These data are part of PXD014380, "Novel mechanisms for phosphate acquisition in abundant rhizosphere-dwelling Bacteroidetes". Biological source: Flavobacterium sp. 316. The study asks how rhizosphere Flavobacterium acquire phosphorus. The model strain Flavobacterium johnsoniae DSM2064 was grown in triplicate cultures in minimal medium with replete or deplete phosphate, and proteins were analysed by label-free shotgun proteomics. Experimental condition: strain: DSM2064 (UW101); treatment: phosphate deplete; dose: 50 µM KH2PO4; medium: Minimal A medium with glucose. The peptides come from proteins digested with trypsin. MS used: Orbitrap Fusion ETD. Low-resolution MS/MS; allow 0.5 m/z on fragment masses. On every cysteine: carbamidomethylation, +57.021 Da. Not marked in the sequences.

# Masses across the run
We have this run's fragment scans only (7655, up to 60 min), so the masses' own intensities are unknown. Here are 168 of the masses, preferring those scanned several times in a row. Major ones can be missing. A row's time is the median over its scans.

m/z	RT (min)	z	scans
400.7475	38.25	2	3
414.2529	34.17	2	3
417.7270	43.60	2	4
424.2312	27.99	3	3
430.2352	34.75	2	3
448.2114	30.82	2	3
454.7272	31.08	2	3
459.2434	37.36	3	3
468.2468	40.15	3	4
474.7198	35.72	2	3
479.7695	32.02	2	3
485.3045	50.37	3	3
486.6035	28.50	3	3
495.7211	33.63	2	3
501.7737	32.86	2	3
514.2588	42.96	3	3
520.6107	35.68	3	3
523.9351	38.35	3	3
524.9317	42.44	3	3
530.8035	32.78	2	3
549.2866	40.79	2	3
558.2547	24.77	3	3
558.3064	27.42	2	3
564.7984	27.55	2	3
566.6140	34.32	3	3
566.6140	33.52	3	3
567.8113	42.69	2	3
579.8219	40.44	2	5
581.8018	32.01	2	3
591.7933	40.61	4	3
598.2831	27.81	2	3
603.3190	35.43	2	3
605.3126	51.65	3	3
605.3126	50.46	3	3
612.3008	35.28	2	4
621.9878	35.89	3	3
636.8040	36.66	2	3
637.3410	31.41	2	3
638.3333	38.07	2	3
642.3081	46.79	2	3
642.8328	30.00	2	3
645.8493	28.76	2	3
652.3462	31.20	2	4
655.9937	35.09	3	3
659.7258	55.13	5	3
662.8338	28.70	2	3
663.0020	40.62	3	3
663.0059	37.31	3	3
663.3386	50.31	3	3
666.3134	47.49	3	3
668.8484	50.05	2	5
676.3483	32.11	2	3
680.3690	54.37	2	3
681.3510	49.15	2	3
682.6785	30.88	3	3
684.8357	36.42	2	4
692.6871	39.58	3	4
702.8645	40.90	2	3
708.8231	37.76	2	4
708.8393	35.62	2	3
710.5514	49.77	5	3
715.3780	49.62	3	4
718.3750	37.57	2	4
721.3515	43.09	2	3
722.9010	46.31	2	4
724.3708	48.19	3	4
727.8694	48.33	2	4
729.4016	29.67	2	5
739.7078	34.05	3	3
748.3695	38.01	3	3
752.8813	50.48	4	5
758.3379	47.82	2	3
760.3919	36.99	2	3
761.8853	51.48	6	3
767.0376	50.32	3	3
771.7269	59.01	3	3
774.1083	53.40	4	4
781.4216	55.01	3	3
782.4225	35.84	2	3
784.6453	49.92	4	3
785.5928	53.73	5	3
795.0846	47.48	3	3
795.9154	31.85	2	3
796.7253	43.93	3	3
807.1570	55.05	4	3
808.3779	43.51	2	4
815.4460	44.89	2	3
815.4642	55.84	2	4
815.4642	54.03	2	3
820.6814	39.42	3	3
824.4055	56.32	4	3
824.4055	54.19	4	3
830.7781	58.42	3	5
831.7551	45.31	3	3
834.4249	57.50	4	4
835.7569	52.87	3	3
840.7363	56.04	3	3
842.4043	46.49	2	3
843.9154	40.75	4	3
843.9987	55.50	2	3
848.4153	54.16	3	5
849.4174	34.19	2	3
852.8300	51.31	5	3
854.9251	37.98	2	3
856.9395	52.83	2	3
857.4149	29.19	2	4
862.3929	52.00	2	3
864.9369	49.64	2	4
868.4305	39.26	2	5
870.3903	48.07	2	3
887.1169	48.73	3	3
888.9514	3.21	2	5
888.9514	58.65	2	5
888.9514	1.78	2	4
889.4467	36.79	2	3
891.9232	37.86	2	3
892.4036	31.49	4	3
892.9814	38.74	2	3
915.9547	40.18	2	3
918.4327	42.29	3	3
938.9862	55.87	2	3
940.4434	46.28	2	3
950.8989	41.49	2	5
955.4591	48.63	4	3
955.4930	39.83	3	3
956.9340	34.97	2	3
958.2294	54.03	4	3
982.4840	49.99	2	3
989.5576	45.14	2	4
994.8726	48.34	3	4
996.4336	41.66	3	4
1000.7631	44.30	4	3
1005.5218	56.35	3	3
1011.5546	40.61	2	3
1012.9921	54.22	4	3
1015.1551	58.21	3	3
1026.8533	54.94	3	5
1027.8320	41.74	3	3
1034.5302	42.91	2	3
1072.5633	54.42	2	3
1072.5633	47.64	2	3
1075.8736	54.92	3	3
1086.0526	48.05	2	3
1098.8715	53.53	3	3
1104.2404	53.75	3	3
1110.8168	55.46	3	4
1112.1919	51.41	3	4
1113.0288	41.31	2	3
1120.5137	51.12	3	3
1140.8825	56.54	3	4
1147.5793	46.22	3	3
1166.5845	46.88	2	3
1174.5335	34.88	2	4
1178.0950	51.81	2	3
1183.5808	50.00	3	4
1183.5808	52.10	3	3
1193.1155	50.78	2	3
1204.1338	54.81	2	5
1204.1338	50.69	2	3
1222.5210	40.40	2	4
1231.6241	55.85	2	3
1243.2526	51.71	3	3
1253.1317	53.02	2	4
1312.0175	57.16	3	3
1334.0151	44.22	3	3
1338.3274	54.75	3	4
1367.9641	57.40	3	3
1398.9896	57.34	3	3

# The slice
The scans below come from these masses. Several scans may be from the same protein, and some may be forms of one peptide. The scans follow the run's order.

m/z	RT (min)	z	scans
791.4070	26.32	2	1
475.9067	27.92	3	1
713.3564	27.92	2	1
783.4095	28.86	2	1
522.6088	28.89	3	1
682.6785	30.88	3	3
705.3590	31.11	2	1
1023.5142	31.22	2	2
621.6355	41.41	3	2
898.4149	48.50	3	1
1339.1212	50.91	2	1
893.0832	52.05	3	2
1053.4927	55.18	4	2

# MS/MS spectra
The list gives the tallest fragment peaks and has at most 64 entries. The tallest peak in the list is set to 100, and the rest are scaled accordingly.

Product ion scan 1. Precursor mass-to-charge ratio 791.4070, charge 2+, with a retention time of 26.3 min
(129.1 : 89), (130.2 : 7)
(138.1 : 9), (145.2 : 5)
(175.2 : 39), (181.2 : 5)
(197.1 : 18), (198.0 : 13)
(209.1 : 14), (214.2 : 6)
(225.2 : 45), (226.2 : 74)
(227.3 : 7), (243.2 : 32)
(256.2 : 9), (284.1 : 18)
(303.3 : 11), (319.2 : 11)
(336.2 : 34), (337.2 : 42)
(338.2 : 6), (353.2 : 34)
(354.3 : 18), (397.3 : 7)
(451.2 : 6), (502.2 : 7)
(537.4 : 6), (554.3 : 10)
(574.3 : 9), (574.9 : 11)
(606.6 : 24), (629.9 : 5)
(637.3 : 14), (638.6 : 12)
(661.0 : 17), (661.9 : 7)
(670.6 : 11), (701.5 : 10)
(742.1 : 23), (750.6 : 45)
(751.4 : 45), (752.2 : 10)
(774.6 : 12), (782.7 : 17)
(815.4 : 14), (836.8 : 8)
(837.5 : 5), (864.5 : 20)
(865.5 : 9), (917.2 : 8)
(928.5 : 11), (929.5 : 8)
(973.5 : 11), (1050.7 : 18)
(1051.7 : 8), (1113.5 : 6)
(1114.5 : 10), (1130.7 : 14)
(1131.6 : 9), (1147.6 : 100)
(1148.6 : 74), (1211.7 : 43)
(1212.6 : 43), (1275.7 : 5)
Assignment: QNKPWLNM[Oxidation]NHKR
Match probability: 0.99
Fragment matches:
(129.1 : 89) (n/a), (130.2 : 7) (n/a)
(138.1 : 9) (n/a), (145.2 : 5) (n/a)
(175.2 : 39) (y1), (181.2 : 5) (n/a)
(197.1 : 18) (n/a), (198.0 : 13) (n/a)
(209.1 : 14) (n/a), (214.2 : 6) (n/a)
(225.2 : 45) (b2-H2O), (226.2 : 74) (b2-NH3)
(227.3 : 7) (n/a), (243.2 : 32) (b2)
(256.2 : 9) (n/a), (284.1 : 18) (n/a)
(303.3 : 11) (y2), (319.2 : 11) (n/a)
(336.2 : 34) (n/a), (337.2 : 42) (n/a)
(338.2 : 6) (n/a), (353.2 : 34) (b3-H2O)
(354.3 : 18) (n/a), (397.3 : 7) (n/a)
(451.2 : 6) (b4-NH3), (502.2 : 7) (n/a)
(537.4 : 6) (y4-NH3), (554.3 : 10) (y4)
(574.3 : 9) (n/a), (574.9 : 11) (n/a)
(606.6 : 24) (y9²⁺), (629.9 : 5) (n/a)
(637.3 : 14) (b5-NH3), (638.6 : 12) (n/a)
(661.0 : 17) (n/a), (661.9 : 7) (n/a)
(670.6 : 11) (y10²⁺), (701.5 : 10) (y5)
(742.1 : 23) (n/a), (750.6 : 45) (n/a)
(751.4 : 45) (n/a), (752.2 : 10) (n/a)
(774.6 : 12) (n/a), (782.7 : 17) (parent-H2O²⁺)
(815.4 : 14) (y6), (836.8 : 8) (n/a)
(837.5 : 5) (n/a), (864.5 : 20) (b7-NH3)
(865.5 : 9) (b7-NH3 13C), (917.2 : 8) (n/a)
(928.5 : 11) (y7), (929.5 : 8) (y7 13C)
(973.5 : 11) (n/a), (1050.7 : 18) (n/a)
(1051.7 : 8) (n/a), (1113.5 : 6) (n/a)
(1114.5 : 10) (y8), (1130.7 : 14) (n/a)
(1131.6 : 9) (n/a), (1147.6 : 100) (n/a)
(1148.6 : 74) (n/a), (1211.7 : 43) (y9)
(1212.6 : 43) (n/a), (1275.7 : 5) (n/a)

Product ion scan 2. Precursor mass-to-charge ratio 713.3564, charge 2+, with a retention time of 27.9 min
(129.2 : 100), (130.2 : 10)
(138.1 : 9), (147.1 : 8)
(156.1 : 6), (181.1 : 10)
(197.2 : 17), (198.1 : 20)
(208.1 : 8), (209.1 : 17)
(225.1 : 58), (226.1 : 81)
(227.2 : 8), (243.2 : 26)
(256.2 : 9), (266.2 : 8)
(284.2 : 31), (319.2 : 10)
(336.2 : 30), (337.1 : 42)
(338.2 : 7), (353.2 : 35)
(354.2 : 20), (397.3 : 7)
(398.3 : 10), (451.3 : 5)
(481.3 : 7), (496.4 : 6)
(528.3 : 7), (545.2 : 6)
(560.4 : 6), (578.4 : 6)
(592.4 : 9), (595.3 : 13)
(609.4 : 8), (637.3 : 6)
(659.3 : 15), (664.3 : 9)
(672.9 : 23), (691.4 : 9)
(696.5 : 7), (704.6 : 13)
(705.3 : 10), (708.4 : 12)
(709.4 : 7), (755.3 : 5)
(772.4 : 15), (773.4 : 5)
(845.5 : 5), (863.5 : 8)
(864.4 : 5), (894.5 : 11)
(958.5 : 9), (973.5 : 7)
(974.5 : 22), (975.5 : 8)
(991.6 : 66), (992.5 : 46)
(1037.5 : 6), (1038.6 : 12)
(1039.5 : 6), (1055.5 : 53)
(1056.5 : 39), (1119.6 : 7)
Relative to scan 1, the neutral mass is about 156.10 Da lighter. Recurring here: scan 1's b2. Moved by the same mass: that scan's y2 to 147.1 (y1 here), y4 to 398.3 (y3 here), y5 to 545.2 (y4 here), y6 to 659.3 (y5 here), y7 to 772.4 (y6 here).
Assignment: QNKPWLNM[Oxidation]NHK
Match probability: 0.99
Fragment matches:
(129.2 : 100) (y1-H2O), (130.2 : 10) (n/a)
(138.1 : 9) (n/a), (147.1 : 8) (y1)
(156.1 : 6) (n/a), (181.1 : 10) (n/a)
(197.2 : 17) (n/a), (198.1 : 20) (n/a)
(208.1 : 8) (n/a), (209.1 : 17) (n/a)
(225.1 : 58) (b2-H2O), (226.1 : 81) (b2-NH3)
(227.2 : 8) (n/a), (243.2 : 26) (b2)
(256.2 : 9) (n/a), (266.2 : 8) (y2-H2O)
(284.2 : 31) (y2), (319.2 : 10) (n/a)
(336.2 : 30) (n/a), (337.1 : 42) (n/a)
(338.2 : 7) (n/a), (353.2 : 35) (b3-H2O)
(354.2 : 20) (n/a), (397.3 : 7) (n/a)
(398.3 : 10) (y3), (451.3 : 5) (b4-NH3)
(481.3 : 7) (n/a), (496.4 : 6) (n/a)
(528.3 : 7) (n/a), (545.2 : 6) (y4)
(560.4 : 6) (n/a), (578.4 : 6) (n/a)
(592.4 : 9) (y9²⁺), (595.3 : 13) (n/a)
(609.4 : 8) (n/a), (637.3 : 6) (b5-NH3)
(659.3 : 15) (y5), (664.3 : 9) (n/a)
(672.9 : 23) (n/a), (691.4 : 9) (n/a)
(696.5 : 7) (n/a), (704.6 : 13) (parent-H2O²⁺)
(705.3 : 10) (n/a), (708.4 : 12) (n/a)
(709.4 : 7) (n/a), (755.3 : 5) (y6-NH3)
(772.4 : 15) (y6), (773.4 : 5) (y6 13C)
(845.5 : 5) (n/a), (863.5 : 8) (b7-H2O)
(864.4 : 5) (n/a), (894.5 : 11) (n/a)
(958.5 : 9) (y7), (973.5 : 7) (n/a)
(974.5 : 22) (n/a), (975.5 : 8) (n/a)
(991.6 : 66) (n/a), (992.5 : 46) (n/a)
(1037.5 : 6) (y8-H2O), (1038.6 : 12) (y8-NH3)
(1039.5 : 6) (y8-NH3 13C), (1055.5 : 53) (y8)
(1056.5 : 39) (y8 13C), (1119.6 : 7) (n/a)

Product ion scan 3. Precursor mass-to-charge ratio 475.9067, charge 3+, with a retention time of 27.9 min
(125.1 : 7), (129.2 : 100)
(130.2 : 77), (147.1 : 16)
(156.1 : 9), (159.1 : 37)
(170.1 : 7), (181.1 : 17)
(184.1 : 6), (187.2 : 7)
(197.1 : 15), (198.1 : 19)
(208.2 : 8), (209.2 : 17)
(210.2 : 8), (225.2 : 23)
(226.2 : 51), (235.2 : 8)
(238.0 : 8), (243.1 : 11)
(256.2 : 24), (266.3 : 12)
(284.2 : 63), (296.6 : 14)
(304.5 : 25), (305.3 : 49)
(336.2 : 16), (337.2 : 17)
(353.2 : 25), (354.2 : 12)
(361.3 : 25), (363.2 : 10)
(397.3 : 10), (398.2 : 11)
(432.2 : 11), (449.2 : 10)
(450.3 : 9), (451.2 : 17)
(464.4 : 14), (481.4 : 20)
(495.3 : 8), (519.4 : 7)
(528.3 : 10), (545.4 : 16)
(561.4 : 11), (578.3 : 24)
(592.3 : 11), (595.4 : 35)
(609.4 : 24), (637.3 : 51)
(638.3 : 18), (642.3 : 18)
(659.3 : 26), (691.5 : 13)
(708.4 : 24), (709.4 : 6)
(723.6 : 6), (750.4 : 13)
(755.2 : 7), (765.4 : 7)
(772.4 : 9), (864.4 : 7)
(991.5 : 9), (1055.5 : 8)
Same neutral mass as scan 2, at another charge and at about the same time. The peaks in common include that scan's y1, y2, y3, y4, y5, y6, y8 and y9²⁺.
Assignment: QNKPWLNM[Oxidation]NHK
Match probability: 0.99
Fragment matches:
(125.1 : 7) (n/a), (129.2 : 100) (y1-H2O)
(130.2 : 77) (n/a), (147.1 : 16) (y1)
(156.1 : 9) (n/a), (159.1 : 37) (imm. W)
(170.1 : 7) (n/a), (181.1 : 17) (n/a)
(184.1 : 6) (n/a), (187.2 : 7) (n/a)
(197.1 : 15) (n/a), (198.1 : 19) (n/a)
(208.2 : 8) (n/a), (209.2 : 17) (n/a)
(210.2 : 8) (n/a), (225.2 : 23) (n/a)
(226.2 : 51) (n/a), (235.2 : 8) (n/a)
(238.0 : 8) (n/a), (243.1 : 11) (b2)
(256.2 : 24) (n/a), (266.3 : 12) (n/a)
(284.2 : 63) (y2), (296.6 : 14) (n/a)
(304.5 : 25) (n/a), (305.3 : 49) (n/a)
(336.2 : 16) (n/a), (337.2 : 17) (n/a)
(353.2 : 25) (b3-H2O), (354.2 : 12) (n/a)
(361.3 : 25) (n/a), (363.2 : 10) (n/a)
(397.3 : 10) (n/a), (398.2 : 11) (y3)
(432.2 : 11) (b7-H2O²⁺), (449.2 : 10) (n/a)
(450.3 : 9) (n/a), (451.2 : 17) (b4-NH3)
(464.4 : 14) (n/a), (481.4 : 20) (n/a)
(495.3 : 8) (n/a), (519.4 : 7) (y8-H2O²⁺)
(528.3 : 10) (y8²⁺ or y4-NH3), (545.4 : 16) (y4)
(561.4 : 11) (n/a), (578.3 : 24) (n/a)
(592.3 : 11) (y9²⁺), (595.4 : 35) (n/a)
(609.4 : 24) (n/a), (637.3 : 51) (n/a)
(638.3 : 18) (n/a), (642.3 : 18) (n/a)
(659.3 : 26) (y5), (691.5 : 13) (n/a)
(708.4 : 24) (n/a), (709.4 : 6) (n/a)
(723.6 : 6) (n/a), (750.4 : 13) (n/a)
(755.2 : 7) (n/a), (765.4 : 7) (n/a)
(772.4 : 9) (y6), (864.4 : 7) (b7-NH3)
(991.5 : 9) (n/a), (1055.5 : 8) (y8)

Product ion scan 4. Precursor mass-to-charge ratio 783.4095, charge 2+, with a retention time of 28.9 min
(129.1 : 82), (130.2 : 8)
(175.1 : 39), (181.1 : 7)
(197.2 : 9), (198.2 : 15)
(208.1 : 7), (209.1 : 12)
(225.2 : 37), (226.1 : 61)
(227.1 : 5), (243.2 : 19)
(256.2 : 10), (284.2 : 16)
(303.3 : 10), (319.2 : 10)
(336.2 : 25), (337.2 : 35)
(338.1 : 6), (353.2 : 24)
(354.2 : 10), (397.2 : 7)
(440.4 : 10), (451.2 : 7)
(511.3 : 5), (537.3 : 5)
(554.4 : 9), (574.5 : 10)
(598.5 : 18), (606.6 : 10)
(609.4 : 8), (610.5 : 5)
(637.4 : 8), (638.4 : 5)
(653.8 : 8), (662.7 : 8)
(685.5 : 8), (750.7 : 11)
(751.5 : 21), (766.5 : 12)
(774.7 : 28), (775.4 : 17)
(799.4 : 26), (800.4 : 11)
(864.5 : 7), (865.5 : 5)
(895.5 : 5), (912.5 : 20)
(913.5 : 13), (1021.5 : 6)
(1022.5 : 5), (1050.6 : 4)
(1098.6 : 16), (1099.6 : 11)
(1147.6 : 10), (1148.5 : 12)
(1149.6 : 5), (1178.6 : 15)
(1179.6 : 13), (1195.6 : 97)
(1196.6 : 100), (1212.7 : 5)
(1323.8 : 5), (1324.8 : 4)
Relative to scan 1, the neutral mass is about 16.00 Da lighter. Recurring here: that scan's b2, y1, y2 and y4. Shifted by that mass: that scan's y5 to 685.5, y6 to 799.4, y7 to 912.5, y8 to 1098.6, y9 to 1195.6.
Assignment: QNKPWLNMNHKR
Match probability: 0.99
Fragment matches:
(129.1 : 82) (n/a), (130.2 : 8) (n/a)
(175.1 : 39) (y1), (181.1 : 7) (n/a)
(197.2 : 9) (n/a), (198.2 : 15) (n/a)
(208.1 : 7) (n/a), (209.1 : 12) (n/a)
(225.2 : 37) (b2-H2O), (226.1 : 61) (b2-NH3)
(227.1 : 5) (n/a), (243.2 : 19) (b2)
(256.2 : 10) (n/a), (284.2 : 16) (n/a)
(303.3 : 10) (y2), (319.2 : 10) (n/a)
(336.2 : 25) (n/a), (337.2 : 35) (n/a)
(338.1 : 6) (n/a), (353.2 : 24) (b3-H2O)
(354.2 : 10) (n/a), (397.2 : 7) (n/a)
(440.4 : 10) (y3 or a4), (451.2 : 7) (b4-NH3)
(511.3 : 5) (n/a), (537.3 : 5) (y4-NH3)
(554.4 : 9) (y4), (574.5 : 10) (n/a)
(598.5 : 18) (y9²⁺), (606.6 : 10) (n/a)
(609.4 : 8) (n/a), (610.5 : 5) (n/a)
(637.4 : 8) (b5-NH3), (638.4 : 5) (n/a)
(653.8 : 8) (n/a), (662.7 : 8) (y10²⁺)
(685.5 : 8) (y5), (750.7 : 11) (n/a)
(751.5 : 21) (n/a), (766.5 : 12) (n/a)
(774.7 : 28) (parent-H2O²⁺), (775.4 : 17) (n/a)
(799.4 : 26) (y6), (800.4 : 11) (y6 13C)
(864.5 : 7) (b7-NH3), (865.5 : 5) (b7-NH3 13C)
(895.5 : 5) (y7-NH3), (912.5 : 20) (y7)
(913.5 : 13) (y7 13C), (1021.5 : 6) (n/a)
(1022.5 : 5) (n/a), (1050.6 : 4) (n/a)
(1098.6 : 16) (y8), (1099.6 : 11) (y8 13C)
(1147.6 : 10) (n/a), (1148.5 : 12) (n/a)
(1149.6 : 5) (n/a), (1178.6 : 15) (y9-NH3)
(1179.6 : 13) (y9-NH3 13C), (1195.6 : 97) (y9)
(1196.6 : 100) (n/a), (1212.7 : 5) (n/a)
(1323.8 : 5) (y10), (1324.8 : 4) (y10 13C)

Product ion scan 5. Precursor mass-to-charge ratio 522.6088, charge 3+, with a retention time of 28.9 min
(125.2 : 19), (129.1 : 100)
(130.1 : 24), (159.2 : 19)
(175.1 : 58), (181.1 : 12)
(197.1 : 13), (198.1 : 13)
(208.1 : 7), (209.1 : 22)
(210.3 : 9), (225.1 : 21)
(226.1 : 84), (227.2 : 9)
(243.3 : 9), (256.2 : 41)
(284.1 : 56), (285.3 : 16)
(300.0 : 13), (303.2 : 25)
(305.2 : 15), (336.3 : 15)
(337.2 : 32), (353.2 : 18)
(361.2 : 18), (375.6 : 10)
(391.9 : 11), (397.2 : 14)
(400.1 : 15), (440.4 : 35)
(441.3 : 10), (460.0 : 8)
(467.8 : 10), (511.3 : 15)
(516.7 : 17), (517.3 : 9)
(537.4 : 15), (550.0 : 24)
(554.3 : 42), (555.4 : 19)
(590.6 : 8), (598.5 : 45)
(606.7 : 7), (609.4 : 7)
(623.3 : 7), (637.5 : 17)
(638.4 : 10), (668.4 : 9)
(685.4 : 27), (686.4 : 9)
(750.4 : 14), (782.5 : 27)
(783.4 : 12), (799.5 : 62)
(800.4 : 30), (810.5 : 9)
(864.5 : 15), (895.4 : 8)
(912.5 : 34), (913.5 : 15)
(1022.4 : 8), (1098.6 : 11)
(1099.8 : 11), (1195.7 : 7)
The same neutral mass as scan 4, in a different charge state and at about the same time. Recurring here: scan 4's y2, y4, y5, y6, y7, y8, y9 and y9²⁺.
Assignment: QNKPWLNMNHKR
Match probability: 0.99
Fragment matches:
(125.2 : 19) (n/a), (129.1 : 100) (n/a)
(130.1 : 24) (n/a), (159.2 : 19) (imm. W)
(175.1 : 58) (y1), (181.1 : 12) (n/a)
(197.1 : 13) (n/a), (198.1 : 13) (n/a)
(208.1 : 7) (n/a), (209.1 : 22) (n/a)
(210.3 : 9) (n/a), (225.1 : 21) (b2-H2O)
(226.1 : 84) (b2-NH3), (227.2 : 9) (n/a)
(243.3 : 9) (b2), (256.2 : 41) (n/a)
(284.1 : 56) (n/a), (285.3 : 16) (n/a)
(300.0 : 13) (n/a), (303.2 : 25) (y2)
(305.2 : 15) (y7³⁺), (336.3 : 15) (n/a)
(337.2 : 32) (n/a), (353.2 : 18) (b3-H2O)
(361.2 : 18) (n/a), (375.6 : 10) (n/a)
(391.9 : 11) (n/a), (397.2 : 14) (n/a)
(400.1 : 15) (n/a), (440.4 : 35) (y3)
(441.3 : 10) (n/a), (460.0 : 8) (n/a)
(467.8 : 10) (n/a), (511.3 : 15) (n/a)
(516.7 : 17) (parent-H2O³⁺), (517.3 : 9) (n/a)
(537.4 : 15) (n/a), (550.0 : 24) (y8²⁺)
(554.3 : 42) (y4), (555.4 : 19) (y4 13C)
(590.6 : 8) (n/a), (598.5 : 45) (y9²⁺)
(606.7 : 7) (n/a), (609.4 : 7) (n/a)
(623.3 : 7) (b10-H2O²⁺), (637.5 : 17) (n/a)
(638.4 : 10) (n/a), (668.4 : 9) (y5-NH3)
(685.4 : 27) (y5), (686.4 : 9) (y5 13C)
(750.4 : 14) (n/a), (782.5 : 27) (n/a)
(783.4 : 12) (n/a), (799.5 : 62) (y6)
(800.4 : 30) (y6 13C), (810.5 : 9) (n/a)
(864.5 : 15) (b7-NH3), (895.4 : 8) (n/a)
(912.5 : 34) (y7), (913.5 : 15) (y7 13C)
(1022.4 : 8) (n/a), (1098.6 : 11) (y8)
(1099.8 : 11) (n/a), (1195.7 : 7) (y9)

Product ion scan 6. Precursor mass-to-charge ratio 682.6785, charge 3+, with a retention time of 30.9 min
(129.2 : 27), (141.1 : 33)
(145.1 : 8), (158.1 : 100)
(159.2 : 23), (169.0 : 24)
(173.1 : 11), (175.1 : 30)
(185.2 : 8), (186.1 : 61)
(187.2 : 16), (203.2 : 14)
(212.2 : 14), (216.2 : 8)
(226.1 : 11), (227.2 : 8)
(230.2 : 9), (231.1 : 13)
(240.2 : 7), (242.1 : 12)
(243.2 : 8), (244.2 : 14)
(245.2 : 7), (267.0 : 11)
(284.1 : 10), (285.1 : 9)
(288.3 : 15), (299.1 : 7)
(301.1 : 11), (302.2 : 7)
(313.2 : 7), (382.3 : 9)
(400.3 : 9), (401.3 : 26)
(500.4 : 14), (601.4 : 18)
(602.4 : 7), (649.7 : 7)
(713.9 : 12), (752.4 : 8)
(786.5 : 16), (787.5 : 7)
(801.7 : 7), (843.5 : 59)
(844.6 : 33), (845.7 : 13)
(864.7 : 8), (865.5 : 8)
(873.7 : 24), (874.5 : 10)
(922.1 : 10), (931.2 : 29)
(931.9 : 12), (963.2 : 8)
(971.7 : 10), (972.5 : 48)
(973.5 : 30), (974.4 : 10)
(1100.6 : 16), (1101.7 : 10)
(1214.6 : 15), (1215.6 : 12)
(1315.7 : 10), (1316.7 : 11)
Assignment: NADGSGTQTNKEGGQTVIIR
Match probability: 0.99
Fragment matches:
(129.2 : 27) (n/a), (141.1 : 33) (n/a)
(145.1 : 8) (n/a), (158.1 : 100) (a2)
(159.2 : 23) (n/a), (169.0 : 24) (b2-NH3)
(173.1 : 11) (n/a), (175.1 : 30) (y1)
(185.2 : 8) (n/a), (186.1 : 61) (b2)
(187.2 : 16) (n/a), (203.2 : 14) (n/a)
(212.2 : 14) (n/a), (216.2 : 8) (n/a)
(226.1 : 11) (n/a), (227.2 : 8) (n/a)
(230.2 : 9) (n/a), (231.1 : 13) (n/a)
(240.2 : 7) (n/a), (242.1 : 12) (n/a)
(243.2 : 8) (n/a), (244.2 : 14) (n/a)
(245.2 : 7) (n/a), (267.0 : 11) (n/a)
(284.1 : 10) (b3-NH3), (285.1 : 9) (n/a)
(288.3 : 15) (y2), (299.1 : 7) (n/a)
(301.1 : 11) (b3), (302.2 : 7) (n/a)
(313.2 : 7) (n/a), (382.3 : 9) (n/a)
(400.3 : 9) (n/a), (401.3 : 26) (y3)
(500.4 : 14) (y4), (601.4 : 18) (y5)
(602.4 : 7) (n/a), (649.7 : 7) (n/a)
(713.9 : 12) (n/a), (752.4 : 8) (n/a)
(786.5 : 16) (y7), (787.5 : 7) (y7 13C)
(801.7 : 7) (y15²⁺), (843.5 : 59) (y8)
(844.6 : 33) (y8 13C), (845.7 : 13) (n/a)
(864.7 : 8) (n/a), (865.5 : 8) (n/a)
(873.7 : 24) (y17²⁺), (874.5 : 10) (n/a)
(922.1 : 10) (y18-H2O²⁺), (931.2 : 29) (y18²⁺)
(931.9 : 12) (n/a), (963.2 : 8) (n/a)
(971.7 : 10) (n/a), (972.5 : 48) (y9)
(973.5 : 30) (y9 13C), (974.4 : 10) (n/a)
(1100.6 : 16) (y10), (1101.7 : 10) (y10 13C)
(1214.6 : 15) (y11), (1215.6 : 12) (y11 13C)
(1315.7 : 10) (y12), (1316.7 : 11) (n/a)

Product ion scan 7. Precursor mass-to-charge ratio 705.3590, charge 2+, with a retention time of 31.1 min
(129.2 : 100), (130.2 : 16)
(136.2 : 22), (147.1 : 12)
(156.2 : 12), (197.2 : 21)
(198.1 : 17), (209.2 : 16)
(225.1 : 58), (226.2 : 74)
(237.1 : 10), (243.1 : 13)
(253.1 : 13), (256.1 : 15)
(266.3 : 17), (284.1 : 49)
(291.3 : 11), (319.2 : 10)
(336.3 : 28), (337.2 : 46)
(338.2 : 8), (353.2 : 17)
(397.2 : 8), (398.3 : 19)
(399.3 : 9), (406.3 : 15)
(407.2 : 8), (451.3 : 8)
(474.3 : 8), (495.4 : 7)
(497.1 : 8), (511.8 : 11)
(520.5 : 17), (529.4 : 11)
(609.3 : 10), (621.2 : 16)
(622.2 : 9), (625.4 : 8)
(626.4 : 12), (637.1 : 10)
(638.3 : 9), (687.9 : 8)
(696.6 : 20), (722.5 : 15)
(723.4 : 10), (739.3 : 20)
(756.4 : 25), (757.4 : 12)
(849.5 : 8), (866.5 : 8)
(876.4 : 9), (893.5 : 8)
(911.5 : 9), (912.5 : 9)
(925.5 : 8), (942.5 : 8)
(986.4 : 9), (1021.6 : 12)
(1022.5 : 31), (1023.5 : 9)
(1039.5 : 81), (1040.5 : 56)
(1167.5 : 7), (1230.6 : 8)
Compared with scan 2, this peptide measures about 15.99 Da lighter. Shared peaks include that scan's b2, y1, y2 and y3. Moved by the same mass: that scan's y4 to 529.4, y6 to 756.4, y7 to 942.5, y8 to 1039.5.
Assignment: QNKPWLNMNHK
Match probability: 0.99
Fragment matches:
(129.2 : 100) (y1-H2O), (130.2 : 16) (n/a)
(136.2 : 22) (n/a), (147.1 : 12) (y1)
(156.2 : 12) (n/a), (197.2 : 21) (n/a)
(198.1 : 17) (n/a), (209.2 : 16) (n/a)
(225.1 : 58) (b2-H2O), (226.2 : 74) (b2-NH3)
(237.1 : 10) (n/a), (243.1 : 13) (b2)
(253.1 : 13) (n/a), (256.1 : 15) (n/a)
(266.3 : 17) (y2-H2O), (284.1 : 49) (y2)
(291.3 : 11) (n/a), (319.2 : 10) (n/a)
(336.3 : 28) (n/a), (337.2 : 46) (n/a)
(338.2 : 8) (n/a), (353.2 : 17) (b3-H2O)
(397.2 : 8) (n/a), (398.3 : 19) (y3)
(399.3 : 9) (n/a), (406.3 : 15) (n/a)
(407.2 : 8) (n/a), (451.3 : 8) (b4-NH3)
(474.3 : 8) (n/a), (495.4 : 7) (n/a)
(497.1 : 8) (n/a), (511.8 : 11) (n/a)
(520.5 : 17) (y8²⁺), (529.4 : 11) (y4)
(609.3 : 10) (n/a), (621.2 : 16) (n/a)
(622.2 : 9) (n/a), (625.4 : 8) (n/a)
(626.4 : 12) (a5 or y5-NH3), (637.1 : 10) (n/a)
(638.3 : 9) (n/a), (687.9 : 8) (n/a)
(696.6 : 20) (parent-H2O²⁺), (722.5 : 15) (n/a)
(723.4 : 10) (n/a), (739.3 : 20) (y6-NH3 or a6)
(756.4 : 25) (y6), (757.4 : 12) (y6 13C)
(849.5 : 8) (n/a), (866.5 : 8) (n/a)
(876.4 : 9) (n/a), (893.5 : 8) (n/a)
(911.5 : 9) (n/a), (912.5 : 9) (n/a)
(925.5 : 8) (y7-NH3), (942.5 : 8) (y7)
(986.4 : 9) (n/a), (1021.6 : 12) (n/a)
(1022.5 : 31) (y8-NH3), (1023.5 : 9) (y8-NH3 13C)
(1039.5 : 81) (y8), (1040.5 : 56) (y8 13C)
(1167.5 : 7) (y9), (1230.6 : 8) (n/a)

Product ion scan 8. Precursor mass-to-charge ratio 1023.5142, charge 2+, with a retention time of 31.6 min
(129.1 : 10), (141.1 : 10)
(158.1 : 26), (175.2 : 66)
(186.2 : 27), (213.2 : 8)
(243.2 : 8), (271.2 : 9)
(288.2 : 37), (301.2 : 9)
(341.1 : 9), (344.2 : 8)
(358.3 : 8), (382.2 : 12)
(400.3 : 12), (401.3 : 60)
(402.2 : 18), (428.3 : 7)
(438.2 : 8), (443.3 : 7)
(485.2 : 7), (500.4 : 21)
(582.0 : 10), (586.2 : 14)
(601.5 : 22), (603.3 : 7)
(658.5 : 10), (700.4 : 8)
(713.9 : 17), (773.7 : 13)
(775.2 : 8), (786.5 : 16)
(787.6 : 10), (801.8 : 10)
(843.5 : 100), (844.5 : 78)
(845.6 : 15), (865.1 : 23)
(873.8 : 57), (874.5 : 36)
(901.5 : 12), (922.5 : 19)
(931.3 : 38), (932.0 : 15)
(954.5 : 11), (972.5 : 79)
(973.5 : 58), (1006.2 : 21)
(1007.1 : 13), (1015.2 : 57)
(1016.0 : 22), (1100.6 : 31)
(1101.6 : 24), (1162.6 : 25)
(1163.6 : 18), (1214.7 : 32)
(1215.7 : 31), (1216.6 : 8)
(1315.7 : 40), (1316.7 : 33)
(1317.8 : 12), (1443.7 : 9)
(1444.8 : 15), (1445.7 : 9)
Same neutral mass as scan 6, at another charge. Recurring here: that scan's y7, y8, y9, y10, y11, y12, y17²⁺ and y18²⁺.
Assignment: NADGSGTQTNKEGGQTVIIR
Match probability: 0.99
Fragment matches:
(129.1 : 10) (n/a), (141.1 : 10) (n/a)
(158.1 : 26) (a2 or y1-NH3), (175.2 : 66) (y1)
(186.2 : 27) (b2), (213.2 : 8) (n/a)
(243.2 : 8) (n/a), (271.2 : 9) (y2-NH3)
(288.2 : 37) (y2), (301.2 : 9) (b3)
(341.1 : 9) (b4-NH3), (344.2 : 8) (n/a)
(358.3 : 8) (b4), (382.2 : 12) (n/a)
(400.3 : 12) (n/a), (401.3 : 60) (y3)
(402.2 : 18) (y3 13C), (428.3 : 7) (b5-NH3)
(438.2 : 8) (n/a), (443.3 : 7) (n/a)
(485.2 : 7) (b6-NH3), (500.4 : 21) (y4)
(582.0 : 10) (n/a), (586.2 : 14) (b7-NH3)
(601.5 : 22) (y5), (603.3 : 7) (b7)
(658.5 : 10) (y12²⁺), (700.4 : 8) (n/a)
(713.9 : 17) (n/a), (773.7 : 13) (n/a)
(775.2 : 8) (n/a), (786.5 : 16) (y7)
(787.6 : 10) (y7 13C), (801.8 : 10) (n/a)
(843.5 : 100) (y8), (844.5 : 78) (n/a)
(845.6 : 15) (n/a), (865.1 : 23) (n/a)
(873.8 : 57) (y17²⁺), (874.5 : 36) (n/a)
(901.5 : 12) (n/a), (922.5 : 19) (n/a)
(931.3 : 38) (y18²⁺), (932.0 : 15) (n/a)
(954.5 : 11) (y9-H2O), (972.5 : 79) (y9)
(973.5 : 58) (y9 13C), (1006.2 : 21) (n/a)
(1007.1 : 13) (n/a), (1015.2 : 57) (n/a)
(1016.0 : 22) (n/a), (1100.6 : 31) (y10)
(1101.6 : 24) (y10 13C), (1162.6 : 25) (n/a)
(1163.6 : 18) (n/a), (1214.7 : 32) (y11)
(1215.7 : 31) (y11 13C), (1216.6 : 8) (n/a)
(1315.7 : 40) (y12), (1316.7 : 33) (y12 13C)
(1317.8 : 12) (n/a), (1443.7 : 9) (y13)
(1444.8 : 15) (n/a), (1445.7 : 9) (b15)

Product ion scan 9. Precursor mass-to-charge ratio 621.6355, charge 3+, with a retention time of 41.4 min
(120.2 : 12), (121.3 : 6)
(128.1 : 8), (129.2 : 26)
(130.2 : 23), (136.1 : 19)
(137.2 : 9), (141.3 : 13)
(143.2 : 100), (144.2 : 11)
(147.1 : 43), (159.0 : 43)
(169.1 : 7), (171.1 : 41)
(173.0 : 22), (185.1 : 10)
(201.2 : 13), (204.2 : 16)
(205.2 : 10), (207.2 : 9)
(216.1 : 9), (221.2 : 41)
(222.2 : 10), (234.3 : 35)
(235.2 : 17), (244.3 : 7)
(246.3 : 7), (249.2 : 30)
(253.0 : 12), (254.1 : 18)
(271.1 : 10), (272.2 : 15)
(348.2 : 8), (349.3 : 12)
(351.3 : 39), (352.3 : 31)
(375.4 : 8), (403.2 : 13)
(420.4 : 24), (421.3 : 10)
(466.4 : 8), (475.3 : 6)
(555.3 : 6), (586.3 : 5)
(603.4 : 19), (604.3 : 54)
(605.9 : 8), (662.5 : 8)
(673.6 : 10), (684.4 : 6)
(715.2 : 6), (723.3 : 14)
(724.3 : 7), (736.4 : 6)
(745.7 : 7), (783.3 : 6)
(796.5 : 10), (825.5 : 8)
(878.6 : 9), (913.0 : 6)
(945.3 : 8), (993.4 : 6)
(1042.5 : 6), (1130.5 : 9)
Assignment: AVTFVTNHDTDEIWSK
Match probability: 0.99
Fragment matches:
(120.2 : 12) (imm. F), (121.3 : 6) (n/a)
(128.1 : 8) (n/a), (129.2 : 26) (y1-H2O)
(130.2 : 23) (n/a), (136.1 : 19) (n/a)
(137.2 : 9) (n/a), (141.3 : 13) (n/a)
(143.2 : 100) (a2), (144.2 : 11) (n/a)
(147.1 : 43) (y1), (159.0 : 43) (imm. W)
(169.1 : 7) (n/a), (171.1 : 41) (b2)
(173.0 : 22) (n/a), (185.1 : 10) (n/a)
(201.2 : 13) (n/a), (204.2 : 16) (n/a)
(205.2 : 10) (n/a), (207.2 : 9) (n/a)
(216.1 : 9) (y2-H2O), (221.2 : 41) (n/a)
(222.2 : 10) (n/a), (234.3 : 35) (y2)
(235.2 : 17) (n/a), (244.3 : 7) (a3)
(246.3 : 7) (n/a), (249.2 : 30) (n/a)
(253.0 : 12) (n/a), (254.1 : 18) (b3-H2O)
(271.1 : 10) (n/a), (272.2 : 15) (b3)
(348.2 : 8) (n/a), (349.3 : 12) (n/a)
(351.3 : 39) (n/a), (352.3 : 31) (n/a)
(375.4 : 8) (n/a), (403.2 : 13) (y3-NH3)
(420.4 : 24) (y3), (421.3 : 10) (y3 13C)
(466.4 : 8) (n/a), (475.3 : 6) (n/a)
(555.3 : 6) (n/a), (586.3 : 5) (n/a)
(603.4 : 19) (n/a), (604.3 : 54) (n/a)
(605.9 : 8) (n/a), (662.5 : 8) (y5)
(673.6 : 10) (y11²⁺), (684.4 : 6) (n/a)
(715.2 : 6) (n/a), (723.3 : 14) (y12²⁺)
(724.3 : 7) (n/a), (736.4 : 6) (n/a)
(745.7 : 7) (n/a), (783.3 : 6) (n/a)
(796.5 : 10) (y13²⁺), (825.5 : 8) (n/a)
(878.6 : 9) (y7), (913.0 : 6) (n/a)
(945.3 : 8) (n/a), (993.4 : 6) (y8)
(1042.5 : 6) (n/a), (1130.5 : 9) (y9)

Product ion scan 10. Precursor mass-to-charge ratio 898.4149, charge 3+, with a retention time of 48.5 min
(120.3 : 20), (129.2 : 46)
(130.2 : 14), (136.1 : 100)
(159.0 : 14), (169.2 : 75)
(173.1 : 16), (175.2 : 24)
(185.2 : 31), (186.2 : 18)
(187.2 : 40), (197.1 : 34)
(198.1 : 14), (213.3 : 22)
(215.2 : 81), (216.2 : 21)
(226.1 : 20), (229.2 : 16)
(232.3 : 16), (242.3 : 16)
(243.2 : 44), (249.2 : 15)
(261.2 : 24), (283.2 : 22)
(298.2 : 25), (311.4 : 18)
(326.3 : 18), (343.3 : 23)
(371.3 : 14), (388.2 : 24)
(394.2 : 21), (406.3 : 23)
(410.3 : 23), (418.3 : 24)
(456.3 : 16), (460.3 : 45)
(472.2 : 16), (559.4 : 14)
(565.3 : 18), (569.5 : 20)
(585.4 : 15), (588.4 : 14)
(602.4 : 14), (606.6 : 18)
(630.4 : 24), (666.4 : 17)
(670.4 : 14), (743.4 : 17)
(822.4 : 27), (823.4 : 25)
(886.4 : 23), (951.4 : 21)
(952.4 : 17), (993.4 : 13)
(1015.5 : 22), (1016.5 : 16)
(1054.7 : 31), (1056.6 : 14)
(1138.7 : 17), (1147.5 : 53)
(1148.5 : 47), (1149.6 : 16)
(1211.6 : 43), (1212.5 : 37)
Assignment: EIYFTATGQATNNAPVEGYTM[Oxidation]WGR
Match probability: 0.90
Fragment matches:
(120.3 : 20) (imm. F), (129.2 : 46) (n/a)
(130.2 : 14) (n/a), (136.1 : 100) (imm. Y)
(159.0 : 14) (n/a), (169.2 : 75) (n/a)
(173.1 : 16) (n/a), (175.2 : 24) (y1)
(185.2 : 31) (n/a), (186.2 : 18) (n/a)
(187.2 : 40) (n/a), (197.1 : 34) (n/a)
(198.1 : 14) (n/a), (213.3 : 22) (n/a)
(215.2 : 81) (a2), (216.2 : 21) (n/a)
(226.1 : 20) (n/a), (229.2 : 16) (n/a)
(232.3 : 16) (y2), (242.3 : 16) (n/a)
(243.2 : 44) (b2), (249.2 : 15) (n/a)
(261.2 : 24) (n/a), (283.2 : 22) (y4²⁺)
(298.2 : 25) (n/a), (311.4 : 18) (n/a)
(326.3 : 18) (n/a), (343.3 : 23) (n/a)
(371.3 : 14) (n/a), (388.2 : 24) (b3-H2O)
(394.2 : 21) (n/a), (406.3 : 23) (b3)
(410.3 : 23) (n/a), (418.3 : 24) (y3)
(456.3 : 16) (n/a), (460.3 : 45) (n/a)
(472.2 : 16) (n/a), (559.4 : 14) (n/a)
(565.3 : 18) (y4), (569.5 : 20) (n/a)
(585.4 : 15) (n/a), (588.4 : 14) (n/a)
(602.4 : 14) (n/a), (606.6 : 18) (y10²⁺)
(630.4 : 24) (n/a), (666.4 : 17) (y5)
(670.4 : 14) (n/a), (743.4 : 17) (n/a)
(822.4 : 27) (n/a), (823.4 : 25) (n/a)
(886.4 : 23) (y7), (951.4 : 21) (n/a)
(952.4 : 17) (n/a), (993.4 : 13) (n/a)
(1015.5 : 22) (y8), (1016.5 : 16) (y8 13C)
(1054.7 : 31) (n/a), (1056.6 : 14) (n/a)
(1138.7 : 17) (b21²⁺), (1147.5 : 53) (n/a)
(1148.5 : 47) (n/a), (1149.6 : 16) (n/a)
(1211.6 : 43) (y10), (1212.5 : 37) (y10 13C)

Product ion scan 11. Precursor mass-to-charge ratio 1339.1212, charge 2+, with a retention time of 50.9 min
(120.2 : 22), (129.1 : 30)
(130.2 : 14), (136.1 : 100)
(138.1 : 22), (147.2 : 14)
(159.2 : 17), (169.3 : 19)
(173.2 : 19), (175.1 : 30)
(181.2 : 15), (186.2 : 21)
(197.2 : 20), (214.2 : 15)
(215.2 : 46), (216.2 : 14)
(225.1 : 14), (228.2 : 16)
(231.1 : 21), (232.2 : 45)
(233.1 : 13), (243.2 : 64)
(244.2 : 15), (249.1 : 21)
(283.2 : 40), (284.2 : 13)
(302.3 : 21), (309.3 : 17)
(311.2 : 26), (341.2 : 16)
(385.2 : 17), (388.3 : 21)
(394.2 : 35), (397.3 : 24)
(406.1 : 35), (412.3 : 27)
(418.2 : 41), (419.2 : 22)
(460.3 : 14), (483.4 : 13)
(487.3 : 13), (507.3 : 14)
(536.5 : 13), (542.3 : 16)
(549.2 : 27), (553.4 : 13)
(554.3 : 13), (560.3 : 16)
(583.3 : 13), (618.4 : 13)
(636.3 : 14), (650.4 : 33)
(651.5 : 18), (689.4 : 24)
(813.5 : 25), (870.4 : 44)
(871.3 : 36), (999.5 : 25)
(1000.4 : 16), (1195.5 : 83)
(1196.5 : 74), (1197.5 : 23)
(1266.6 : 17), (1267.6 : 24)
Against scan 10, this peptide measures about 16.00 Da lighter. Recurring here: that scan's b2, b3, y1, y2 and y3. Moved by the same mass: scan 10's y4 to 549.2, y5 to 650.4, y7 to 870.4, y8 to 999.5, y10 to 1195.5.
Assignment: EIYFTATGQATNNAPVEGYTMWGR
Match probability: 0.99
Fragment matches:
(120.2 : 22) (imm. F), (129.1 : 30) (n/a)
(130.2 : 14) (n/a), (136.1 : 100) (imm. Y)
(138.1 : 22) (n/a), (147.2 : 14) (n/a)
(159.2 : 17) (imm. W), (169.3 : 19) (n/a)
(173.2 : 19) (n/a), (175.1 : 30) (y1)
(181.2 : 15) (n/a), (186.2 : 21) (n/a)
(197.2 : 20) (n/a), (214.2 : 15) (y2-H2O)
(215.2 : 46) (a2), (216.2 : 14) (n/a)
(225.1 : 14) (b2-H2O), (228.2 : 16) (n/a)
(231.1 : 21) (n/a), (232.2 : 45) (y2)
(233.1 : 13) (n/a), (243.2 : 64) (b2)
(244.2 : 15) (n/a), (249.1 : 21) (n/a)
(283.2 : 40) (n/a), (284.2 : 13) (n/a)
(302.3 : 21) (n/a), (309.3 : 17) (n/a)
(311.2 : 26) (n/a), (341.2 : 16) (n/a)
(385.2 : 17) (n/a), (388.3 : 21) (b3-H2O)
(394.2 : 35) (n/a), (397.3 : 24) (n/a)
(406.1 : 35) (b3), (412.3 : 27) (n/a)
(418.2 : 41) (y3), (419.2 : 22) (n/a)
(460.3 : 14) (n/a), (483.4 : 13) (n/a)
(487.3 : 13) (n/a), (507.3 : 14) (n/a)
(536.5 : 13) (n/a), (542.3 : 16) (n/a)
(549.2 : 27) (y4), (553.4 : 13) (b4)
(554.3 : 13) (n/a), (560.3 : 16) (n/a)
(583.3 : 13) (n/a), (618.4 : 13) (n/a)
(636.3 : 14) (b5-H2O), (650.4 : 33) (y5)
(651.5 : 18) (y5 13C), (689.4 : 24) (n/a)
(813.5 : 25) (y6), (870.4 : 44) (y7)
(871.3 : 36) (n/a), (999.5 : 25) (y8)
(1000.4 : 16) (y8 13C), (1195.5 : 83) (y10)
(1196.5 : 74) (y10 13C), (1197.5 : 23) (n/a)
(1266.6 : 17) (y11), (1267.6 : 24) (n/a)

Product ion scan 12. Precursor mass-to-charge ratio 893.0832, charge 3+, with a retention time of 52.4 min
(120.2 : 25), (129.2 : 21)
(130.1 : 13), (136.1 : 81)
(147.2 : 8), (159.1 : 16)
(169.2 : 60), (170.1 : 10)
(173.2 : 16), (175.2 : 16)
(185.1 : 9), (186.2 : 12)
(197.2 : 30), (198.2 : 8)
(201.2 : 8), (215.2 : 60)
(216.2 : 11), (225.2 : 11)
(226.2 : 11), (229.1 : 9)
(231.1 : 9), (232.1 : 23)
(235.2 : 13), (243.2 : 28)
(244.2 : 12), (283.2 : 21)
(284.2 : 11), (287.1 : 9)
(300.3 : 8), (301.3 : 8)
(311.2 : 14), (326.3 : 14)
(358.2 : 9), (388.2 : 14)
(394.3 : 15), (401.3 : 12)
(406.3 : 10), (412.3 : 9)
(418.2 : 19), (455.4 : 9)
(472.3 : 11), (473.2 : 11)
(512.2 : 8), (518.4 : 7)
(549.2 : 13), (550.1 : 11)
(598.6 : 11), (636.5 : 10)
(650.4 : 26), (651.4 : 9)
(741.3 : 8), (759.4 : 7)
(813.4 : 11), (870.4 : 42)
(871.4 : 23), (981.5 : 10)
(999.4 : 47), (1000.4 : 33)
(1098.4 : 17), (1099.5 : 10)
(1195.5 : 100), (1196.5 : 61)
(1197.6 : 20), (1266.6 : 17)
The same neutral mass as scan 11, at another charge, but 2 min later. Recurring here: scan 11's y3, y4, y5, y6, y7, y8, y10 and y11.
Assignment: EIYFTATGQATNNAPVEGYTMWGR
Match probability: 0.99
Fragment matches:
(120.2 : 25) (imm. F), (129.2 : 21) (n/a)
(130.1 : 13) (n/a), (136.1 : 81) (imm. Y)
(147.2 : 8) (n/a), (159.1 : 16) (imm. W)
(169.2 : 60) (n/a), (170.1 : 10) (n/a)
(173.2 : 16) (n/a), (175.2 : 16) (y1)
(185.1 : 9) (n/a), (186.2 : 12) (n/a)
(197.2 : 30) (n/a), (198.2 : 8) (n/a)
(201.2 : 8) (n/a), (215.2 : 60) (a2)
(216.2 : 11) (n/a), (225.2 : 11) (n/a)
(226.2 : 11) (n/a), (229.1 : 9) (n/a)
(231.1 : 9) (n/a), (232.1 : 23) (y2)
(235.2 : 13) (n/a), (243.2 : 28) (b2)
(244.2 : 12) (n/a), (283.2 : 21) (n/a)
(284.2 : 11) (n/a), (287.1 : 9) (n/a)
(300.3 : 8) (n/a), (301.3 : 8) (n/a)
(311.2 : 14) (n/a), (326.3 : 14) (n/a)
(358.2 : 9) (n/a), (388.2 : 14) (b3-H2O)
(394.3 : 15) (n/a), (401.3 : 12) (n/a)
(406.3 : 10) (b3), (412.3 : 9) (n/a)
(418.2 : 19) (y3), (455.4 : 9) (n/a)
(472.3 : 11) (n/a), (473.2 : 11) (n/a)
(512.2 : 8) (n/a), (518.4 : 7) (n/a)
(549.2 : 13) (y4), (550.1 : 11) (n/a)
(598.6 : 11) (n/a), (636.5 : 10) (n/a)
(650.4 : 26) (y5), (651.4 : 9) (y5 13C)
(741.3 : 8) (n/a), (759.4 : 7) (n/a)
(813.4 : 11) (y6), (870.4 : 42) (y7)
(871.4 : 23) (y7 13C), (981.5 : 10) (n/a)
(999.4 : 47) (y8), (1000.4 : 33) (y8 13C)
(1098.4 : 17) (y9), (1099.5 : 10) (y9 13C)
(1195.5 : 100) (y10), (1196.5 : 61) (y10 13C)
(1197.6 : 20) (n/a), (1266.6 : 17) (y11)

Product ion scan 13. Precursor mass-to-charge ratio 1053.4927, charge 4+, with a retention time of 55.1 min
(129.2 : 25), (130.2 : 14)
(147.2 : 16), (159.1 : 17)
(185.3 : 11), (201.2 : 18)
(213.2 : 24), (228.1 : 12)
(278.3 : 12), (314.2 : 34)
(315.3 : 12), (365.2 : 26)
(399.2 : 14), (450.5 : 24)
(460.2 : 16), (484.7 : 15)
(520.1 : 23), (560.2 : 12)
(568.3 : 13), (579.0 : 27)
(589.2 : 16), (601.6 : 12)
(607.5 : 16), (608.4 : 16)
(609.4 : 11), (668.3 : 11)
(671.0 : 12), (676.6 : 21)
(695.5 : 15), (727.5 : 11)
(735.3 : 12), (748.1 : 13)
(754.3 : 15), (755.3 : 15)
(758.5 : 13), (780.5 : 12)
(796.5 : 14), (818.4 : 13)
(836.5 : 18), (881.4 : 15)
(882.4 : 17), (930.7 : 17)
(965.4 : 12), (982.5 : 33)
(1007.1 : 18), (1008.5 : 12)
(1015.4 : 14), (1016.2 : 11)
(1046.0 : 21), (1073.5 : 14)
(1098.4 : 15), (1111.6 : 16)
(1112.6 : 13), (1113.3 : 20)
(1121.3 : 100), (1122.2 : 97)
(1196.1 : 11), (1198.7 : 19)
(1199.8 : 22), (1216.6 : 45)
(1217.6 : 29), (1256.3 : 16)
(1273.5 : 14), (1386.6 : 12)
Assignment: FGSWEFGAM[Oxidation]QDISDIIGVPDTFTVN[Deamidated]IHPHTWQSDAFK
Match probability: 0.55
Lower-ranked matches: FGSWEFGAM[Oxidation]Q[Deamidated]DISDIIGVPDTFTVNIHPHTWQSDAFK (prob. 0.15)
The peaks do not settle the modification site.
Fragment matches, taking the likeliest candidate:
(129.2 : 25) (n/a), (130.2 : 14) (n/a)
(147.2 : 16) (y1), (159.1 : 17) (imm. W)
(185.3 : 11) (n/a), (201.2 : 18) (n/a)
(213.2 : 24) (n/a), (228.1 : 12) (n/a)
(278.3 : 12) (n/a), (314.2 : 34) (n/a)
(315.3 : 12) (n/a), (365.2 : 26) (y3)
(399.2 : 14) (n/a), (450.5 : 24) (n/a)
(460.2 : 16) (b4-H2O), (484.7 : 15) (n/a)
(520.1 : 23) (n/a), (560.2 : 12) (n/a)
(568.3 : 13) (n/a), (579.0 : 27) (n/a)
(589.2 : 16) (b5-H2O), (601.6 : 12) (n/a)
(607.5 : 16) (b5), (608.4 : 16) (n/a)
(609.4 : 11) (n/a), (668.3 : 11) (n/a)
(671.0 : 12) (n/a), (676.6 : 21) (n/a)
(695.5 : 15) (y6), (727.5 : 11) (n/a)
(735.3 : 12) (n/a), (748.1 : 13) (n/a)
(754.3 : 15) (b6), (755.3 : 15) (n/a)
(758.5 : 13) (n/a), (780.5 : 12) (n/a)
(796.5 : 14) (n/a), (818.4 : 13) (n/a)
(836.5 : 18) (n/a), (881.4 : 15) (y7)
(882.4 : 17) (b8), (930.7 : 17) (n/a)
(965.4 : 12) (y8-NH3 or y16²⁺), (982.5 : 33) (y8)
(1007.1 : 18) (n/a), (1008.5 : 12) (n/a)
(1015.4 : 14) (n/a), (1016.2 : 11) (n/a)
(1046.0 : 21) (n/a), (1073.5 : 14) (y18²⁺)
(1098.4 : 15) (n/a), (1111.6 : 16) (n/a)
(1112.6 : 13) (n/a), (1113.3 : 20) (n/a)
(1121.3 : 100) (y19²⁺), (1122.2 : 97) (n/a)
(1196.1 : 11) (n/a), (1198.7 : 19) (y10-H2O)
(1199.8 : 22) (y21²⁺), (1216.6 : 45) (y10)
(1217.6 : 29) (y10 13C), (1256.3 : 16) (y22²⁺)
(1273.5 : 14) (n/a), (1386.6 : 12) (n/a)

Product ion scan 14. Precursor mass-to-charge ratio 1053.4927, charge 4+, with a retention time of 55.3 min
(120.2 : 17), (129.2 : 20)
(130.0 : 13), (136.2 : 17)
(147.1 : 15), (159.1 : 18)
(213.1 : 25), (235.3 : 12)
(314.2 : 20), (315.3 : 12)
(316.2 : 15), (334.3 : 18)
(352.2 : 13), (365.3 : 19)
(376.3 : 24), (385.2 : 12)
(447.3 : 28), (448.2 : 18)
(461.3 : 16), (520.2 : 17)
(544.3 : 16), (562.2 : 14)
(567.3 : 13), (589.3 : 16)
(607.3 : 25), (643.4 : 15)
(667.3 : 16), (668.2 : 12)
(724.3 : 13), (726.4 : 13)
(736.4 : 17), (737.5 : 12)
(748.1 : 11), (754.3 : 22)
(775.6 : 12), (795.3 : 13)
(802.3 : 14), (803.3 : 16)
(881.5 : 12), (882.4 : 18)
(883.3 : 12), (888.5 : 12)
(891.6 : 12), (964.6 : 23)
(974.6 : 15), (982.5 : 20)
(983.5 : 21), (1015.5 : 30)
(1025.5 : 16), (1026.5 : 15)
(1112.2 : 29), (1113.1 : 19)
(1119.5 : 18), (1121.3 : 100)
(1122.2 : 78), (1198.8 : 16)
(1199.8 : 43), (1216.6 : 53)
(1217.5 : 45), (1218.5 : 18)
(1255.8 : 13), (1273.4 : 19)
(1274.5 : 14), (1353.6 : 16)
Assignment: FGSWEFGAM[Oxidation]QDISDIIGVPDTFTVN[Deamidated]IHPHTWQSDAFK
Match probability: 0.70
Lower-ranked matches: FGSWEFGAM[Oxidation]Q[Deamidated]DISDIIGVPDTFTVNIHPHTWQSDAFK (prob. 0.10)
The peaks do not settle the modification site.
Fragment matches, taking the likeliest candidate:
(120.2 : 17) (n/a), (129.2 : 20) (n/a)
(130.0 : 13) (n/a), (136.2 : 17) (n/a)
(147.1 : 15) (y1), (159.1 : 18) (imm. W)
(213.1 : 25) (n/a), (235.3 : 12) (n/a)
(314.2 : 20) (n/a), (315.3 : 12) (n/a)
(316.2 : 15) (n/a), (334.3 : 18) (n/a)
(352.2 : 13) (n/a), (365.3 : 19) (y3)
(376.3 : 24) (n/a), (385.2 : 12) (n/a)
(447.3 : 28) (n/a), (448.2 : 18) (n/a)
(461.3 : 16) (n/a), (520.2 : 17) (n/a)
(544.3 : 16) (n/a), (562.2 : 14) (n/a)
(567.3 : 13) (y5), (589.3 : 16) (b5-H2O)
(607.3 : 25) (b5), (643.4 : 15) (n/a)
(667.3 : 16) (n/a), (668.2 : 12) (n/a)
(724.3 : 13) (n/a), (726.4 : 13) (n/a)
(736.4 : 17) (b6-H2O), (737.5 : 12) (n/a)
(748.1 : 11) (n/a), (754.3 : 22) (b6)
(775.6 : 12) (n/a), (795.3 : 13) (n/a)
(802.3 : 14) (n/a), (803.3 : 16) (n/a)
(881.5 : 12) (y7), (882.4 : 18) (b8)
(883.3 : 12) (b8 13C), (888.5 : 12) (n/a)
(891.6 : 12) (y15²⁺), (964.6 : 23) (n/a)
(974.6 : 15) (n/a), (982.5 : 20) (y8)
(983.5 : 21) (n/a), (1015.5 : 30) (y17²⁺)
(1025.5 : 16) (n/a), (1026.5 : 15) (n/a)
(1112.2 : 29) (n/a), (1113.1 : 19) (n/a)
(1119.5 : 18) (y9), (1121.3 : 100) (y19²⁺)
(1122.2 : 78) (n/a), (1198.8 : 16) (n/a)
(1199.8 : 43) (y21²⁺), (1216.6 : 53) (y10)
(1217.5 : 45) (y10 13C), (1218.5 : 18) (n/a)
(1255.8 : 13) (n/a), (1273.4 : 19) (n/a)
(1274.5 : 14) (n/a), (1353.6 : 16) (y11)

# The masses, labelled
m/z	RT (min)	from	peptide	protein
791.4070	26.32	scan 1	QNKPWLNM[Oxidation]NHKR	Lipoprotein (A0A444VUB9)
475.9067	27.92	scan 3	QNKPWLNM[Oxidation]NHK	Lipoprotein (A0A444VUB9)
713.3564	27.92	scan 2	QNKPWLNM[Oxidation]NHK	Lipoprotein (A0A444VUB9)
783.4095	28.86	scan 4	QNKPWLNMNHKR	Lipoprotein (A0A444VUB9)
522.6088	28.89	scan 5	QNKPWLNMNHKR	Lipoprotein (A0A444VUB9)
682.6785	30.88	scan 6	NADGSGTQTNKEGGQTVIIR	Lipoprotein (A0A444VUB9)
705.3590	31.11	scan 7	QNKPWLNMNHK	Lipoprotein (A0A444VUB9)
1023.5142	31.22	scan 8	NADGSGTQTNKEGGQTVIIR	Lipoprotein (A0A444VUB9)
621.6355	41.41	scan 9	AVTFVTNHDTDEIWSK	Putative alpha amylase (A0A444W0V6)
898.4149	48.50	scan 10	EIYFTATGQATNNAPVEGYTM[Oxidation]WGR	Lipoprotein (A0A444VUB9)
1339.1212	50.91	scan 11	EIYFTATGQATNNAPVEGYTMWGR	Lipoprotein (A0A444VUB9)
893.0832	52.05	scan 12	EIYFTATGQATNNAPVEGYTMWGR	Lipoprotein (A0A444VUB9)
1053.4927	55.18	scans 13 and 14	FGSWEFGAM[Oxidation]QDISDIIGVPDTFTVN[Deamidated]IHPHTWQSDAFK (uncertain)	Lipoprotein (A0A444VUB9), if the peptide is right

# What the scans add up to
- Scans 1, 2, 3, 4, 5, 6, 7, 8, 10, 11 and 12: 4 peptides of Lipoprotein (NU08_3932, A0A444VUB9, Flavobacterium anhuiense). These scans cover residues 310-333, 404-415 and 469-488 of its 492 residues. Scans 13 and 14 may belong here too.